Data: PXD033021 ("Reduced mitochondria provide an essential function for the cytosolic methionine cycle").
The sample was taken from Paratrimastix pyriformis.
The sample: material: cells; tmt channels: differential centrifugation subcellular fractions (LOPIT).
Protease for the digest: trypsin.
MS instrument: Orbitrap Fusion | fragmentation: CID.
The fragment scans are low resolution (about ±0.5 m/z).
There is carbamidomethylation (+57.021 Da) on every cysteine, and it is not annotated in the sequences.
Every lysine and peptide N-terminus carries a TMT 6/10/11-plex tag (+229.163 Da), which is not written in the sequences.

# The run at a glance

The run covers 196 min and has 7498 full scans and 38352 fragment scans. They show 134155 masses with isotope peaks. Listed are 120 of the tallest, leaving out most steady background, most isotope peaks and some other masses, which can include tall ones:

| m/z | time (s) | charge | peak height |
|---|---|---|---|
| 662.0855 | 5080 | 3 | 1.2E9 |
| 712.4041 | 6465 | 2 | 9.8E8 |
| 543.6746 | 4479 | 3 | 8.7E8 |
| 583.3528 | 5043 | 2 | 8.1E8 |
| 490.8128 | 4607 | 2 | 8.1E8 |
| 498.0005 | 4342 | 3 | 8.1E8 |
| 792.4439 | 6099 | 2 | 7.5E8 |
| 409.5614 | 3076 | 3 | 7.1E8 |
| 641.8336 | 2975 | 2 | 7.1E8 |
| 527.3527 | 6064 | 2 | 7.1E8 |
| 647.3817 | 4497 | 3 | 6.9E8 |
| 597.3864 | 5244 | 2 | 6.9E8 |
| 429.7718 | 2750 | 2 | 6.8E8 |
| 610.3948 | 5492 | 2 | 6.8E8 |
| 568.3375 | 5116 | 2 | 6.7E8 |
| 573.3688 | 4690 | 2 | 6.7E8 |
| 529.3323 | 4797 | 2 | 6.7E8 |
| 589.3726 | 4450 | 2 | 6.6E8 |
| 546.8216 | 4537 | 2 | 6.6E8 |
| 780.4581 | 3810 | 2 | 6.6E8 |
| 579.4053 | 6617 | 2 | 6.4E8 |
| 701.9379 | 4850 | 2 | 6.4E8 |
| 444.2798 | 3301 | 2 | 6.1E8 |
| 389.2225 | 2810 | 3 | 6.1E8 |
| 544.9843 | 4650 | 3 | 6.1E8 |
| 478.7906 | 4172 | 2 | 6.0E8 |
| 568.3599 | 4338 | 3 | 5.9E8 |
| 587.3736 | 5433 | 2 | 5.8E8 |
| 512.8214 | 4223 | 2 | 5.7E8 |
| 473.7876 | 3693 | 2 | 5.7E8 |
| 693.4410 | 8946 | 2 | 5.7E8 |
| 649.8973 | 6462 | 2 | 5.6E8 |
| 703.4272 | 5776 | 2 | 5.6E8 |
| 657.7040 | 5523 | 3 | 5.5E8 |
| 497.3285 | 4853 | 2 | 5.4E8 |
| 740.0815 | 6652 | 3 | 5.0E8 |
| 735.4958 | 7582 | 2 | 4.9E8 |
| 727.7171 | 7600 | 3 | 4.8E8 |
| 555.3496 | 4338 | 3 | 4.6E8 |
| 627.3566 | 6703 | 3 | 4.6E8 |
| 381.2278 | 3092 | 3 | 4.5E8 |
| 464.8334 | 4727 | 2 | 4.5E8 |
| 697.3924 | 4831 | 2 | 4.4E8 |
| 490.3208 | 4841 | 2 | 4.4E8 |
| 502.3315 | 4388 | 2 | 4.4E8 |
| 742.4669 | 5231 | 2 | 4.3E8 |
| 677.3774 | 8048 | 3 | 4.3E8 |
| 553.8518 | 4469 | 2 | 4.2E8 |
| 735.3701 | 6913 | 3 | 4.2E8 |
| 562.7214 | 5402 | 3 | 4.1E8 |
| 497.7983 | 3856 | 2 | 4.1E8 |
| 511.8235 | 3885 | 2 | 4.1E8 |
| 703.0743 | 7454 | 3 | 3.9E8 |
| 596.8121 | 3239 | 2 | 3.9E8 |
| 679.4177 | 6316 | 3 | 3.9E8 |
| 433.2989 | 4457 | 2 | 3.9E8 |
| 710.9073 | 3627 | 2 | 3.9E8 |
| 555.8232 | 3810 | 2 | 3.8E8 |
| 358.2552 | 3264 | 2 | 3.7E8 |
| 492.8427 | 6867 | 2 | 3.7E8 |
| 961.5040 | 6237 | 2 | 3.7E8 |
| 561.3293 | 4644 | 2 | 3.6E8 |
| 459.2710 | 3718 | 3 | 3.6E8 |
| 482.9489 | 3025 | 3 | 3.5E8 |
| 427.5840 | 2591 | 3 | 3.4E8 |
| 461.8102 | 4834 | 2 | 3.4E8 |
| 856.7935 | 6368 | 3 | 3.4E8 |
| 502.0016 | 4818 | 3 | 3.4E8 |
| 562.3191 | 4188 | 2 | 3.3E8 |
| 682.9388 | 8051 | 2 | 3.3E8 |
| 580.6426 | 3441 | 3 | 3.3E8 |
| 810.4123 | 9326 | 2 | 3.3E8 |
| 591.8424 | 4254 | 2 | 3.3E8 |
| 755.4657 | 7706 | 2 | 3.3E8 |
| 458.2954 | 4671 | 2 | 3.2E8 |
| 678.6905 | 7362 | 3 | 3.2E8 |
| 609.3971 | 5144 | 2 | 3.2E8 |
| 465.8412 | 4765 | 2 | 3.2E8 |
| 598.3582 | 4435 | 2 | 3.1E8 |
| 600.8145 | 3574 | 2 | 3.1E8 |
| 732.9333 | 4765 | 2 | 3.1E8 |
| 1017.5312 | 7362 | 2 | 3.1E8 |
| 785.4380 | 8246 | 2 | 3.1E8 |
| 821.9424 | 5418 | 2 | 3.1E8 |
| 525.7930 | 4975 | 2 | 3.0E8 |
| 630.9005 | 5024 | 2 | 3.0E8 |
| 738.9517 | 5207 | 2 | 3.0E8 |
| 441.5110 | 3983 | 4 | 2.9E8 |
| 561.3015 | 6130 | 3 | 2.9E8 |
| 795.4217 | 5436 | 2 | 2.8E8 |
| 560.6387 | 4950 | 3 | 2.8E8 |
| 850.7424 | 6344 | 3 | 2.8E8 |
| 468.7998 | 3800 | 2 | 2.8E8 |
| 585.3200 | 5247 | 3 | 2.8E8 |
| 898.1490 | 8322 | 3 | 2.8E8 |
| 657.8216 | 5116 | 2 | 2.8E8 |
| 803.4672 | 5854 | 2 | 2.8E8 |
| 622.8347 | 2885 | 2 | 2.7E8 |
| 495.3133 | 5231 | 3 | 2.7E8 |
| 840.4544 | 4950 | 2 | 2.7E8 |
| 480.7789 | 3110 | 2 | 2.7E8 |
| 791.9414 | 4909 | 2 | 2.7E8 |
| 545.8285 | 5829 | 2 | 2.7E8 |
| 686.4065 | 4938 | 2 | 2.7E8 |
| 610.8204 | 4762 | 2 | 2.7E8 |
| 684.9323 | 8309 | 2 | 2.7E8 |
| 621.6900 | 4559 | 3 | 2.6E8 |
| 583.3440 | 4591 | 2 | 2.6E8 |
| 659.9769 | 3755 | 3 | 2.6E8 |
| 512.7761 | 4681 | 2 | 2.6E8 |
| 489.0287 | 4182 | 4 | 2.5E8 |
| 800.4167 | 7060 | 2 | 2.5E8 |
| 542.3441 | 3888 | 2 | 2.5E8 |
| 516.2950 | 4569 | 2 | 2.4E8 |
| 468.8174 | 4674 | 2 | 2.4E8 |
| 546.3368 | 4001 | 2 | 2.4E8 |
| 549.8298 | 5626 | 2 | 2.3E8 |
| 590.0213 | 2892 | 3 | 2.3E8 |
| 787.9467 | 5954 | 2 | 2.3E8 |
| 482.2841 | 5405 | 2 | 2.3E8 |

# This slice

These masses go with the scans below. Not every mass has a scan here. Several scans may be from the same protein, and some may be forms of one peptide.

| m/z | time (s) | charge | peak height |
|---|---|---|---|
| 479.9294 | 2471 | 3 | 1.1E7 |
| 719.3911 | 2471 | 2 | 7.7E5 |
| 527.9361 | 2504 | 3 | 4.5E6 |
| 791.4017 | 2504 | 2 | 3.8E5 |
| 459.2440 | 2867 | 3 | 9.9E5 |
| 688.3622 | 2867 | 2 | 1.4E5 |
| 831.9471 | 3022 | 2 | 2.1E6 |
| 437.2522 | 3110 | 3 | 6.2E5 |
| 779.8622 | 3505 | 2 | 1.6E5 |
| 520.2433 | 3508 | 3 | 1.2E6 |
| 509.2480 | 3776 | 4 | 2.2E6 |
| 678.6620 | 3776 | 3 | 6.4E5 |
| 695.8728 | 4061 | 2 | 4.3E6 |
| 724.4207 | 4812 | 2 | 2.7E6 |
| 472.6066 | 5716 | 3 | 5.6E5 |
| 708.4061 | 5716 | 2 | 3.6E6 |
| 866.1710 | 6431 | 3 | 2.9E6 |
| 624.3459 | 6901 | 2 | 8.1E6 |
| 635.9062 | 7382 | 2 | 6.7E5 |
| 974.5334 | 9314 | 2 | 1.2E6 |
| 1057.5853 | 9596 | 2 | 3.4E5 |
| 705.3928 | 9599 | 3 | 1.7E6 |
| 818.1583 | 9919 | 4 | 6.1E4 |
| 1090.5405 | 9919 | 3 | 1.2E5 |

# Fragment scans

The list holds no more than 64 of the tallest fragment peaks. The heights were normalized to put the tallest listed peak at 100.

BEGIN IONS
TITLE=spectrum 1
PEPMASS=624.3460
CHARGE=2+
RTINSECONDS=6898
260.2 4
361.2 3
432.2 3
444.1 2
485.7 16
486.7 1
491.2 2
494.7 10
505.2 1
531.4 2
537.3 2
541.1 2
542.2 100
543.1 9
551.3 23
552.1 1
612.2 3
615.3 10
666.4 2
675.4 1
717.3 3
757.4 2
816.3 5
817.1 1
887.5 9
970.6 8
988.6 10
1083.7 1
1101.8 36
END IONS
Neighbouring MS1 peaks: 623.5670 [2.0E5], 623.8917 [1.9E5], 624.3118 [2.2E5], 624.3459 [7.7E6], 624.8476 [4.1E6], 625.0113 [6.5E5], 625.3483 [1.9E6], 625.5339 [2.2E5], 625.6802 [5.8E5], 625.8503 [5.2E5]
Likeliest peptide: NFPEVATIQ
Reliability: 99%
Next best: n/a
What each peak is:
260.2,y2
361.2,y3
432.2,y4
717.3,b4
816.3,b5
887.5,b6
988.6,b7
1101.8,b8
970.6,b7-H2O
615.3,precursor-H2O++
817.1,b5 13C

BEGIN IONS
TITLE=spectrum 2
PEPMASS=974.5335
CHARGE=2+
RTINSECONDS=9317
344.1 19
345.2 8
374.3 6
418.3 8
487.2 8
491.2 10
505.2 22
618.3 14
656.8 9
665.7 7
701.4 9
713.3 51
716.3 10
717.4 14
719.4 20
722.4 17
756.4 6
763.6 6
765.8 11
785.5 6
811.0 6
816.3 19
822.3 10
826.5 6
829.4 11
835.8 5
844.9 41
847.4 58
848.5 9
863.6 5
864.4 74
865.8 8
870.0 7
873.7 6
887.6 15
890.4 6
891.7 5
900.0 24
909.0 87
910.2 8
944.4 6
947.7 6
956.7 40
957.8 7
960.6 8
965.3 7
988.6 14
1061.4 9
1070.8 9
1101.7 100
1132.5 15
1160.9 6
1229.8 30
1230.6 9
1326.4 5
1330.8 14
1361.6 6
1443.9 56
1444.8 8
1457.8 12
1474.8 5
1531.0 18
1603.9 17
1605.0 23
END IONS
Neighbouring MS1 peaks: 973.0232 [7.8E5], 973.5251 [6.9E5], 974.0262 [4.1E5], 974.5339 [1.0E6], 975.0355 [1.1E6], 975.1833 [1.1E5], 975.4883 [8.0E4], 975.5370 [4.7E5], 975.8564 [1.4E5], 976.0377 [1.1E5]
Compared with scan 1, the neutral mass is about 700.38 Da heavier. Shared peaks include that scan's b4, b5, b6, b7 and b8. Moved by the same mass: scan 1's y3 to 1061.4 (y11 here), y4 to 1132.5 (y12 here).
Likeliest peptide: NFPEVATIQTLSGTGAL
Reliability: 99%
Next best: n/a
What each peak is:
418.3,y5
505.2,y6
618.3,y7
719.4,y8
847.4,y9
1061.4,y11
1132.5,y12
1457.8,y15
1605.0,y16
344.1,b1
491.2,b2
717.4,b4
816.3,b5
887.6,b6
988.6,b7
1101.7,b8
1229.8,b9
1330.8,b10
1443.9,b11
1531.0,b12
487.2,y6-H2O
701.4,y8-H2O
829.4,y9-H2O
848.5,y9 13C
1230.6,b9 13C
1444.8,b11 13C

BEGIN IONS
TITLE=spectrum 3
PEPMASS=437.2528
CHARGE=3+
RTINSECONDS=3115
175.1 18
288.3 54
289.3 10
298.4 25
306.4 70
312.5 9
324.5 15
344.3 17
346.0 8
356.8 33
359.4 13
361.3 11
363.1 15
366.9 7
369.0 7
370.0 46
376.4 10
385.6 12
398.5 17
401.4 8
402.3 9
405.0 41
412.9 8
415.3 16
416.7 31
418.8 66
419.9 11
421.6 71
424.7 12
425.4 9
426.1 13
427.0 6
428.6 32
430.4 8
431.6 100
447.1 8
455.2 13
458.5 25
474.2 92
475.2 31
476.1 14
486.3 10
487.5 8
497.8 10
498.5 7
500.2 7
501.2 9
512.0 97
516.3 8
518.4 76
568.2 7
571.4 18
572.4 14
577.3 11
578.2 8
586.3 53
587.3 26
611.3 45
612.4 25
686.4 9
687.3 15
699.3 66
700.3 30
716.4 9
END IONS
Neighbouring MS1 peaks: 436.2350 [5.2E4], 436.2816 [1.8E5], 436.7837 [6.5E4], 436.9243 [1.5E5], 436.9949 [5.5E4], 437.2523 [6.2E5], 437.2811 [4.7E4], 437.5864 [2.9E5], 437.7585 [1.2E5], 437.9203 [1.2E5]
Likeliest peptide: EVQLHGEIR
Reliability: 80%
Next best: EVQIHGEIR, probability 15%
What each peak is (best match):
175.1,y1
288.3,y2
474.2,y4
611.3,y5
306.4,y5++
363.1,y6++
359.4,b1
586.3,b3
699.3,b4
418.8,b5++
512.0,b7++
430.4,a2
431.6,precursor-H2O+++
475.2,y4 13C
587.3,b3 13C
700.3,b4 13C

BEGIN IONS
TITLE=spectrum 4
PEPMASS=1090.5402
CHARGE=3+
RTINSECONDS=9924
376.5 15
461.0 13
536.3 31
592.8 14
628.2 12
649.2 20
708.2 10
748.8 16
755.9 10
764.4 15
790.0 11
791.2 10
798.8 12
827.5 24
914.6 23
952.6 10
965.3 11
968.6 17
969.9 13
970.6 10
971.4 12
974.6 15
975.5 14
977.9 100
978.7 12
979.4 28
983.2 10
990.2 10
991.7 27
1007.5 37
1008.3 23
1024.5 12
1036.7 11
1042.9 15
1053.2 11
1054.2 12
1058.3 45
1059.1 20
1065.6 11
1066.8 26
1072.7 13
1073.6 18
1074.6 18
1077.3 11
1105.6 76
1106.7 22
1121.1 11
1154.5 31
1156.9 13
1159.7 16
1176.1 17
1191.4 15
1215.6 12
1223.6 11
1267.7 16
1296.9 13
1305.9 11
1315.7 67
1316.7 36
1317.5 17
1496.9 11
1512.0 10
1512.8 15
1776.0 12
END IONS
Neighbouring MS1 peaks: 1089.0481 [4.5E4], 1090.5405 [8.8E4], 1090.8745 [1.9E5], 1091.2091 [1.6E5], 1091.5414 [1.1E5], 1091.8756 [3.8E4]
Likeliest peptide: CCLQEGQPLPVDFTQLFDQDLCK
Reliability: 99%
Next best: n/a
What each peak is:
536.3,y2
764.4,y4
1007.5,y6
1154.5,y7
1267.7,y8
1496.9,y10
977.9,y14++
1176.1,y18++
1105.6,b7
1315.7,b9
1058.3,b16++
1106.7,b7 13C
1316.7,b9 13C

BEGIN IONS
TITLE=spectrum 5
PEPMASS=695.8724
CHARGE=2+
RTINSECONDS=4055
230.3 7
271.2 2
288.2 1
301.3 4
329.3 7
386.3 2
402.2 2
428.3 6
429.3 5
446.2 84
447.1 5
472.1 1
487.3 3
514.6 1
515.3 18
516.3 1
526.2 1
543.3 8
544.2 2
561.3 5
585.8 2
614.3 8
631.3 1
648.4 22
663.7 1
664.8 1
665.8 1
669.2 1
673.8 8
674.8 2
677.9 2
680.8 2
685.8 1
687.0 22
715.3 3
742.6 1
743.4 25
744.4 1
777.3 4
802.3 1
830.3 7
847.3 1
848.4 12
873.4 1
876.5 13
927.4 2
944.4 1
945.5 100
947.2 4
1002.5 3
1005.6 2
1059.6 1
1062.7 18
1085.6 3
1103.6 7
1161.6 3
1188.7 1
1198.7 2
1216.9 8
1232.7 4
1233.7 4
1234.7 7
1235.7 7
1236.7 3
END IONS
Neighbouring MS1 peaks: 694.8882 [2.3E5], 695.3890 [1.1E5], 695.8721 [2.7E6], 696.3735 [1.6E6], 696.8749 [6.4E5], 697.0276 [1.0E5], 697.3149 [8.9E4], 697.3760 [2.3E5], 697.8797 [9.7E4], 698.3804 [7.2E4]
Likeliest peptide: VGEVESDGTIR
Reliability: 99%
Next best: n/a
What each peak is:
288.2,y2
446.2,y4
561.3,y5
648.4,y6
777.3,y7
876.5,y8
1062.7,y10
329.3,b1
515.3,b3
614.3,b4
743.4,b5
945.5,b7
1002.5,b8
1103.6,b9
428.3,y4-H2O
543.3,y5-H2O
927.4,b7-H2O
1085.6,b9-H2O
301.3,a1
487.3,a3
715.3,a5
687.0,precursor-H2O++
447.1,y4 13C
516.3,b3 13C
544.2,y5-H2O 13C
744.4,b5 13C

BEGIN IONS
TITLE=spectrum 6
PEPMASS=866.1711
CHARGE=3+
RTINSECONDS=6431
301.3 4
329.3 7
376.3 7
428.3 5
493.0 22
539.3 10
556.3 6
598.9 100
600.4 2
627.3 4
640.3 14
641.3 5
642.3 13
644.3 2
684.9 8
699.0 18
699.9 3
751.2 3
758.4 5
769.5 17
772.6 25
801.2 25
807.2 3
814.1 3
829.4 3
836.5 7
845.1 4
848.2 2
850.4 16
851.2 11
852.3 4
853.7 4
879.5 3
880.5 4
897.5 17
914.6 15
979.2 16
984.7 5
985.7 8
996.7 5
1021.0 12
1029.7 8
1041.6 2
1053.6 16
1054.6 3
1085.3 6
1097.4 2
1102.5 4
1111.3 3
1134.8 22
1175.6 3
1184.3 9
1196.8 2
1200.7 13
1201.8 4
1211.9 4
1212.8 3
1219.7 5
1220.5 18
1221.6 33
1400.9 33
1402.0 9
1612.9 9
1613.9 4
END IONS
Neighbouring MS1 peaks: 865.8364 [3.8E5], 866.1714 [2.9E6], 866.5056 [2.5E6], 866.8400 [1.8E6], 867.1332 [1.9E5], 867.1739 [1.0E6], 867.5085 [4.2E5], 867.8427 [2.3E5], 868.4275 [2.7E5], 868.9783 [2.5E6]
Likeliest peptide: VVQAKPDSIFGVQETYK
Reliability: 99%
Next best: n/a
What each peak is:
376.3,y1
539.3,y2
640.3,y3
769.5,y4
897.5,y5
996.7,y6
1053.6,y7
1200.7,y8
1400.9,y10
758.4,y11++
1612.9,y12
807.2,y12++
985.7,y13++
1085.3,y15++
1134.8,y16++
329.3,b1
428.3,b2
556.3,b3
627.3,b4
984.7,b5
493.0,b5++
1196.8,b7
598.9,b7++
642.3,b8++
699.0,b9++
772.6,b10++
801.2,b11++
850.4,b12++
914.6,b13++
979.2,b14++
1029.7,b15++
1111.3,b16++
879.5,y5-H2O
880.5,y5-NH3
301.3,a1
641.3,y3 13C
1054.6,y7 13C
1201.8,y8 13C
1402.0,y10 13C
1613.9,y12 13C

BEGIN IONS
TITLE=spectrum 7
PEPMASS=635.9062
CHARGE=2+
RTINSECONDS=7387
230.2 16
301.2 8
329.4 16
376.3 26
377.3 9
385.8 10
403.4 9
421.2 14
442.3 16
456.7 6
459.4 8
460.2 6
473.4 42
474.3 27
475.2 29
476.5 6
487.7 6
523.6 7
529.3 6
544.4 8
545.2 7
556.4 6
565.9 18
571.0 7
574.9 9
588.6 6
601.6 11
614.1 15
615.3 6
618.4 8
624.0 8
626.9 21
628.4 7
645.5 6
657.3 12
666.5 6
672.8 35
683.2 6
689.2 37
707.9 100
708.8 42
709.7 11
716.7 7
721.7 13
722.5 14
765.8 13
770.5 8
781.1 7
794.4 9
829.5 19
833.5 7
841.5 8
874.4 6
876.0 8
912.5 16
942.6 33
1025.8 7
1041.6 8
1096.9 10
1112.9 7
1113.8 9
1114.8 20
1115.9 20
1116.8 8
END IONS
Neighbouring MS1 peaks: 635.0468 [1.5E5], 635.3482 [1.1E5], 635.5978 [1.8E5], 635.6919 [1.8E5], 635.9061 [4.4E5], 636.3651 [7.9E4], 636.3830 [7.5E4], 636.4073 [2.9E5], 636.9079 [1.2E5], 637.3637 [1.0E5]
Likeliest peptide: VLSQLAALAR
Reliability: 99%
Next best: n/a
What each peak is:
829.5,y8
942.6,y9
329.4,b1
442.3,b2
529.3,b3
657.3,b4
770.5,b5
841.5,b6
912.5,b7
1096.9,b9
301.2,a1
626.9,precursor-H2O++

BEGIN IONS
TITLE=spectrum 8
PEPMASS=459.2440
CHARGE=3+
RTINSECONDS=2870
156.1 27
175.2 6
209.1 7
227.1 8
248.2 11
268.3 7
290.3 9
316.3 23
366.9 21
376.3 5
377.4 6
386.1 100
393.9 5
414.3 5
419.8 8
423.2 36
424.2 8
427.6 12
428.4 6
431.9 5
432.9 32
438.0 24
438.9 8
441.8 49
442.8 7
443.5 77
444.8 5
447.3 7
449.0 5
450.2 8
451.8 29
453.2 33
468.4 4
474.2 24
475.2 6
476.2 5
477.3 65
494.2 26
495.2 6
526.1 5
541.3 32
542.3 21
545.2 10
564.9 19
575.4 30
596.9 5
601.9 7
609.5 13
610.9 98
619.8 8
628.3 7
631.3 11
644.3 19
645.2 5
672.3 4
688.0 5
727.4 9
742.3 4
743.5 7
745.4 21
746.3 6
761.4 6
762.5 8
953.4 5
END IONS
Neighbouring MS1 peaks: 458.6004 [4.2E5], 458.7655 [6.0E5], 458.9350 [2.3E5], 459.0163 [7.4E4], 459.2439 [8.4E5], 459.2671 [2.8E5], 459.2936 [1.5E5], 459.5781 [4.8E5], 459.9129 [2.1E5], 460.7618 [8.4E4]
Likeliest peptide: EDAVTHAPVAH
Reliability: 99%
Next best: n/a
What each peak is:
156.1,y1
227.1,y2
423.2,y4
494.2,y5
631.3,y6
316.3,y6++
366.9,y7++
451.8,y9++
474.2,b2
545.2,b3
644.3,b4
745.4,b5
441.8,b6++
953.4,b7
477.3,b7++
575.4,b9++
610.9,b10++
209.1,y2-H2O
727.4,b5-H2O
432.9,b6-H2O++
453.2,precursor-H2O+++
424.2,y4 13C
475.2,b2 13C
495.2,y5 13C
645.2,b4 13C
746.3,b5 13C

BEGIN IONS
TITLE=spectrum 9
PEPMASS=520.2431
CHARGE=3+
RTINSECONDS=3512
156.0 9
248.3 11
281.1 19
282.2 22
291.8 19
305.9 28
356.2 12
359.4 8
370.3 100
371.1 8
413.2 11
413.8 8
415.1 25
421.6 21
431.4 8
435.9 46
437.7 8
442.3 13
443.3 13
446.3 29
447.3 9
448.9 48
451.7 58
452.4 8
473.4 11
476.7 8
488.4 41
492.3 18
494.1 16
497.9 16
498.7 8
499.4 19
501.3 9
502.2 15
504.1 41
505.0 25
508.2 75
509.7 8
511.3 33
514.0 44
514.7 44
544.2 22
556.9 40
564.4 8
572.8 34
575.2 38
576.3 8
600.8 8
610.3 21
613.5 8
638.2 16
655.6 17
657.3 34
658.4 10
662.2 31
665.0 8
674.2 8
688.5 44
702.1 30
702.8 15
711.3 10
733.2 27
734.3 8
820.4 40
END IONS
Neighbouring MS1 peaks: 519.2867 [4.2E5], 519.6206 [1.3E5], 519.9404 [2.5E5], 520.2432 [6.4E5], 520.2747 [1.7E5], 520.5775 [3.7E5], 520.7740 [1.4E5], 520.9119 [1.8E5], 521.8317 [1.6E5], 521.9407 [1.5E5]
Likeliest peptide: ENHEYLEMAGH
Reliability: 99%
Next best: n/a
What each peak is:
156.0,y1
415.1,y4
544.2,y5
657.3,y6
820.4,y7
600.8,y10++
359.4,b1
610.3,b3
305.9,b3++
370.3,b4++
451.7,b5++
508.2,b6++
572.8,b7++
638.2,b8++
674.2,b9++
702.1,b10++
499.4,b6-H2O++
665.0,b9-H2O++
658.4,y6 13C

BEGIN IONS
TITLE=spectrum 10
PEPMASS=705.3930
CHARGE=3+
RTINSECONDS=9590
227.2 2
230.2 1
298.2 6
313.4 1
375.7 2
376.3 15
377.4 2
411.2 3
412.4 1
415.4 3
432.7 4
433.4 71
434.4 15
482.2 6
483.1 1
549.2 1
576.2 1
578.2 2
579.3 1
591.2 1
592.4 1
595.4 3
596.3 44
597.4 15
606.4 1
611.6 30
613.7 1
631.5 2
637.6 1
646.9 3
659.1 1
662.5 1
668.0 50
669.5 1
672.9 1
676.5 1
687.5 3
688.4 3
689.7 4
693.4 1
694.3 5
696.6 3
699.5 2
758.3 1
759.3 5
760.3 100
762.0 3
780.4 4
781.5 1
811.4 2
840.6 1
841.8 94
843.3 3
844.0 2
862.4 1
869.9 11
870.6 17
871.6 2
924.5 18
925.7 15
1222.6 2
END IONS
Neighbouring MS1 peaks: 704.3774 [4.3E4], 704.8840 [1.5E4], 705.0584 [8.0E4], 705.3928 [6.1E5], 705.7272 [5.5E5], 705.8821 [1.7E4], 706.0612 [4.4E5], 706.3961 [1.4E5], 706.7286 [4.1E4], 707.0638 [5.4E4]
Likeliest peptide: FDTSMIPEALALYGK
Reliability: 99%
Next best: n/a
What each peak is:
376.3,y1
433.4,y2
596.3,y3
780.4,y5
924.5,b6
611.6,b9++
668.0,b10++
760.3,b12++
841.8,b13++
415.4,y2-H2O
694.3,b11-H2O++
869.9,b14++ or y14++
377.4,y1 13C
434.4,y2 13C
597.4,y3 13C
781.5,y5 13C

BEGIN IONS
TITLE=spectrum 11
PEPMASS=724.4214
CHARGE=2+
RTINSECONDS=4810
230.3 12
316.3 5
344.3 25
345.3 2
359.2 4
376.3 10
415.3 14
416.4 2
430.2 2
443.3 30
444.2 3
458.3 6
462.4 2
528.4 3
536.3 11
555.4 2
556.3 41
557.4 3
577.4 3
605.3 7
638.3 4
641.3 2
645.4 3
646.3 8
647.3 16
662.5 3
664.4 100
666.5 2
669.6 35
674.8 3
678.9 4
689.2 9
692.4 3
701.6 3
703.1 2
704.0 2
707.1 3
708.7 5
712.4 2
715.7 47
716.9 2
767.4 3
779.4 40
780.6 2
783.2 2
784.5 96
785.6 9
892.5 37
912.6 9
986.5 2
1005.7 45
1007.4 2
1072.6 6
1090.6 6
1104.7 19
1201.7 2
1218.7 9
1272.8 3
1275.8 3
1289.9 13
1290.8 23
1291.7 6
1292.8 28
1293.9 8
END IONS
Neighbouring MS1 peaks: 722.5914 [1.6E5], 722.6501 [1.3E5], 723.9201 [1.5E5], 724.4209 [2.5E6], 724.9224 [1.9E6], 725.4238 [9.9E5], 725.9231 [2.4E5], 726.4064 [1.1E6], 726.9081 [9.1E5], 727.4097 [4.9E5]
Likeliest peptide: NVLIDQCK
Reliability: 99%
Next best: n/a
What each peak is:
376.3,y1
536.3,y2
664.4,y3
779.4,y4
892.5,y5
1005.7,y6
1104.7,y7
344.3,b1
443.3,b2
556.3,b3
669.6,b4
784.5,b5
912.6,b6
1072.6,b7
359.2,y1-NH3
647.3,y3-NH3
316.3,a1
415.3,a2
528.4,a3
715.7,precursor-H2O++
444.2,b2 13C
557.4,b3 13C
780.6,y4 13C
785.6,b5 13C

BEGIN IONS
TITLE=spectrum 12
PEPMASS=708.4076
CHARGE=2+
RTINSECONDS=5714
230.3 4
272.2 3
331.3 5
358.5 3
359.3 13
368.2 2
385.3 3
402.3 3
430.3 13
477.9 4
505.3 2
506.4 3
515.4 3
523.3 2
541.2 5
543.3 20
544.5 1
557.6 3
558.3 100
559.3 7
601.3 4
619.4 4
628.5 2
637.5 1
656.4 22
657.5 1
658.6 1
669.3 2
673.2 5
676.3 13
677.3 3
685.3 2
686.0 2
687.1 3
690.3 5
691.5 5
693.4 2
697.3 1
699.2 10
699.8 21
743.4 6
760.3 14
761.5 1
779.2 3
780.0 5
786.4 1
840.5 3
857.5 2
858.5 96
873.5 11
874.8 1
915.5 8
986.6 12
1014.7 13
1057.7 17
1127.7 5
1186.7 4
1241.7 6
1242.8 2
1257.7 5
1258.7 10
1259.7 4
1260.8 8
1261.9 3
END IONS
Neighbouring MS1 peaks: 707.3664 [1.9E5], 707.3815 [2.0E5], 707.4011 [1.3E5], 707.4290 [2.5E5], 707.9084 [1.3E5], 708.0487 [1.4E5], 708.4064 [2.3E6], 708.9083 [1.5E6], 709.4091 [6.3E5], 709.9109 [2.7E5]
Likeliest peptide: EALISDGVLNR
Reliability: 99%
Next best: n/a
What each peak is:
558.3,y5
760.3,y7
873.5,y8
986.6,y9
1057.7,y10
359.3,b1
430.3,b2
543.3,b3
858.5,b6
915.5,b7
1014.7,b8
1127.7,b9
1241.7,b10
272.2,y2-NH3
385.3,y3-NH3
840.5,b6-H2O
331.3,a1
515.4,a3
656.4,b4 or y6-NH3
699.2,precursor-H2O++
559.3,y5 13C
761.5,y7 13C
1242.8,b10 13C

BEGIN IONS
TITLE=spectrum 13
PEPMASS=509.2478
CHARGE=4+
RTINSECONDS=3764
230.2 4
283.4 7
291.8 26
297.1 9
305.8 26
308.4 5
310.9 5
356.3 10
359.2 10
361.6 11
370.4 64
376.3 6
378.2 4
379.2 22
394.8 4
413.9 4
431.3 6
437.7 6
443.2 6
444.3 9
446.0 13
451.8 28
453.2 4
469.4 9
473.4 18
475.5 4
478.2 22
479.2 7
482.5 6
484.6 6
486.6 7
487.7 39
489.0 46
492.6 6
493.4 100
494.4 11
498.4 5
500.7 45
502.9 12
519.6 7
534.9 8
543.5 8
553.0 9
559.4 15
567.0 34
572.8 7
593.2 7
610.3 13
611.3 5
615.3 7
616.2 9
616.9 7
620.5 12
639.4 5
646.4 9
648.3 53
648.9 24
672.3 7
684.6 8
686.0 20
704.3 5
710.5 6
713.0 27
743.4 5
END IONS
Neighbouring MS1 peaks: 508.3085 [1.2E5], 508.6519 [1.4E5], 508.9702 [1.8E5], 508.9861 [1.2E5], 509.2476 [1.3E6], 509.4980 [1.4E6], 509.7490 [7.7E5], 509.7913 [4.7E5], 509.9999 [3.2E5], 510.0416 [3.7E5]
Compared with scan 9, the neutral mass is about 475.25 Da heavier. Shared peaks include that scan's b1, b3, b3++, b4++, b5++ and b7++.
Likeliest peptide: ENHEYLEM[Oxidation]AGHVGFR
Reliability: 99%
Next best: n/a
What each peak is:
379.2,y3
478.2,y4
615.3,y5
672.3,y6
743.4,y7
446.0,y8++
567.0,y10++
648.3,y11++
713.0,y12++
359.2,b1
473.4,b2
610.3,b3
305.8,b3++
370.4,b4++
451.8,b5++
572.8,b7++
646.4,b8++
479.2,y4 13C
611.3,b3 13C

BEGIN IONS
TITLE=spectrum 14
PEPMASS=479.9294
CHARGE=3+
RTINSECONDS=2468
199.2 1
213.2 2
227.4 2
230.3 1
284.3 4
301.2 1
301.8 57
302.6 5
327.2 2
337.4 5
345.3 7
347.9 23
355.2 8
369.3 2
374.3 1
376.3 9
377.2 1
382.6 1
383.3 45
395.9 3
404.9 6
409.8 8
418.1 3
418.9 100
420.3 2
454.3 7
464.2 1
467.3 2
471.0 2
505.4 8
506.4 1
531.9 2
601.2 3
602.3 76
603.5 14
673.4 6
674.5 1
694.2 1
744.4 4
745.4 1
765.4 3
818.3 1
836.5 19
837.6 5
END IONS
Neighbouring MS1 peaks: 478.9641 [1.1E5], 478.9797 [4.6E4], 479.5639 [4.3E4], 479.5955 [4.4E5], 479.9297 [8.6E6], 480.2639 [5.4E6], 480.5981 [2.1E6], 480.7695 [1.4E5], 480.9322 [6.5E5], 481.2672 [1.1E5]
Likeliest peptide: DHPDAAPEK
Reliability: 99%
Next best: n/a
What each peak is:
376.3,y1
505.4,y2
602.3,y3
301.8,y3++
673.4,y4
337.4,y4++
744.4,y5
345.3,b1
347.9,b4++
765.4,b5
383.3,b5++
836.5,b6
418.9,b6++
467.3,b7++
531.9,b8++
409.8,b6-H2O++
454.3,a2
377.2,y1 13C
506.4,y2 13C
603.5,y3 13C
674.5,y4 13C
745.4,y5 13C
837.6,b6 13C

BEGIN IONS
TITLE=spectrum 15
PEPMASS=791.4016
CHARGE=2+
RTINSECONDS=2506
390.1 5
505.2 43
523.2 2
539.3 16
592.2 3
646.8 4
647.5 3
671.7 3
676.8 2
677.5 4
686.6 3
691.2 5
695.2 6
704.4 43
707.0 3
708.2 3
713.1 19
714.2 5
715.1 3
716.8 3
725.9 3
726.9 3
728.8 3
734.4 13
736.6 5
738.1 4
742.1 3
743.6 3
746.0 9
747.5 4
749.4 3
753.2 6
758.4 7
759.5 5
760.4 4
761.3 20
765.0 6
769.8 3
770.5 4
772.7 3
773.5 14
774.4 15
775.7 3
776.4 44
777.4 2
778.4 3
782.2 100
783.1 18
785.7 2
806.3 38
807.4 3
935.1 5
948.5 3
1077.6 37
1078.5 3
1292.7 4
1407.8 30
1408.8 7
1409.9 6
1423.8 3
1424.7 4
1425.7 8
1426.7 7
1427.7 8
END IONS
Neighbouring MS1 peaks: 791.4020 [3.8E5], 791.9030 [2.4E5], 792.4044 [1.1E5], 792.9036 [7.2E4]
Likeliest peptide: CDSVDEKDR
Reliability: 99%
Next best: n/a
What each peak is:
647.5,y3
776.4,y4
1077.6,y7
539.3,y7++
390.1,b1
505.2,b2
592.2,b3
691.2,b4
806.3,b5
1292.7,b7
1407.8,b8
704.4,b8++
758.4,y4-H2O
778.4,a5
782.2,precursor-H2O++
777.4,y4 13C
807.4,b5 13C
1078.5,y7 13C
1408.8,b8 13C

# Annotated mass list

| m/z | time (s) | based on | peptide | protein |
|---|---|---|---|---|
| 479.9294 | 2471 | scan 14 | DHPDAAPEK | Aspartate aminotransferase (A0ABQ8UXL7) |
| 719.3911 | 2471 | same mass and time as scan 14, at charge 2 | DHPDAAPEK | Aspartate aminotransferase (A0ABQ8UXL7) |
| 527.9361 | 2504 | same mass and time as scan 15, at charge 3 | CDSVDEKDR | Aspartate aminotransferase (A0ABQ8UXL7) |
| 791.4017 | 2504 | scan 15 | CDSVDEKDR | Aspartate aminotransferase (A0ABQ8UXL7) |
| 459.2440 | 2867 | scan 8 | EDAVTHAPVAH | Aspartate aminotransferase (A0ABQ8UXL7) |
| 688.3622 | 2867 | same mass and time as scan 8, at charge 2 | EDAVTHAPVAH | Aspartate aminotransferase (A0ABQ8UXL7) |
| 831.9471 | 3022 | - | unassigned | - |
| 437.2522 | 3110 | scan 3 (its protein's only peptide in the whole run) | EVQLHGEIR (I or L uncertain) | Uncharacterized protein (A0ABQ8U7W0) (rests on one peptide) |
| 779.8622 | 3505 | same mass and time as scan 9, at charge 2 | ENHEYLEMAGH | Aspartate aminotransferase (A0ABQ8UXL7) |
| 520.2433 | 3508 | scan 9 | ENHEYLEMAGH | Aspartate aminotransferase (A0ABQ8UXL7) |
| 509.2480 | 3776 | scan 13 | ENHEYLEM[Oxidation]AGHVGFR | Aspartate aminotransferase (A0ABQ8UXL7) |
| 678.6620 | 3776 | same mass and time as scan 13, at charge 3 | ENHEYLEM[Oxidation]AGHVGFR | Aspartate aminotransferase (A0ABQ8UXL7) |
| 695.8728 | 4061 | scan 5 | VGEVESDGTIR | Polymer-forming cytoskeletal family protein (A0ABQ8UQI2) |
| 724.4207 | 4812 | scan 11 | NVLIDQCK | Intraflagellar transport protein 52 (A0ABQ8UAJ7) |
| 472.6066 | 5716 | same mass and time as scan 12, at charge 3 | EALISDGVLNR | Intraflagellar transport protein 52 (A0ABQ8UAJ7) |
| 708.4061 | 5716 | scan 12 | EALISDGVLNR | Intraflagellar transport protein 52 (A0ABQ8UAJ7) |
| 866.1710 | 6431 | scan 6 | VVQAKPDSIFGVQETYK | Aspartate aminotransferase (A0ABQ8UXL7) |
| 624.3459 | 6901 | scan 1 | NFPEVATIQ | Aspartate aminotransferase (A0ABQ8UXL7) |
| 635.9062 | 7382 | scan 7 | VLSQLAALAR | Aspartate aminotransferase (A0ABQ8UXL7) |
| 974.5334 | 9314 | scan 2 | NFPEVATIQTLSGTGAL | Aspartate aminotransferase (A0ABQ8UXL7) |
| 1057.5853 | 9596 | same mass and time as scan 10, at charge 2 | FDTSMIPEALALYGK | Intraflagellar transport protein 52 (A0ABQ8UAJ7) |
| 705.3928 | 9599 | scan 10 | FDTSMIPEALALYGK | Intraflagellar transport protein 52 (A0ABQ8UAJ7) |
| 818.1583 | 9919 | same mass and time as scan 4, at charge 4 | CCLQEGQPLPVDFTQLFDQDLCK | Intraflagellar transport protein 52 (A0ABQ8UAJ7) |
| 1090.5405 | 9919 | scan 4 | CCLQEGQPLPVDFTQLFDQDLCK | Intraflagellar transport protein 52 (A0ABQ8UAJ7) |

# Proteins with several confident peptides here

- Scans 1, 2, 6, 7, 8, 9, 13, 14 and 15: 9 peptides of Aspartate aminotransferase (PAPYR_930, A0ABQ8UXL7). These scans cover residues 7-23, 35-43, 77-91, 102-118, 275-293 and 406-416 of its 416 residues.
- Scans 4, 10, 11 and 12: 4 peptides of Intraflagellar transport protein 52 (PAPYR_10956, A0ABQ8UAJ7). These scans cover residues 24-31, 140-150 and 296-333 of its 365 residues.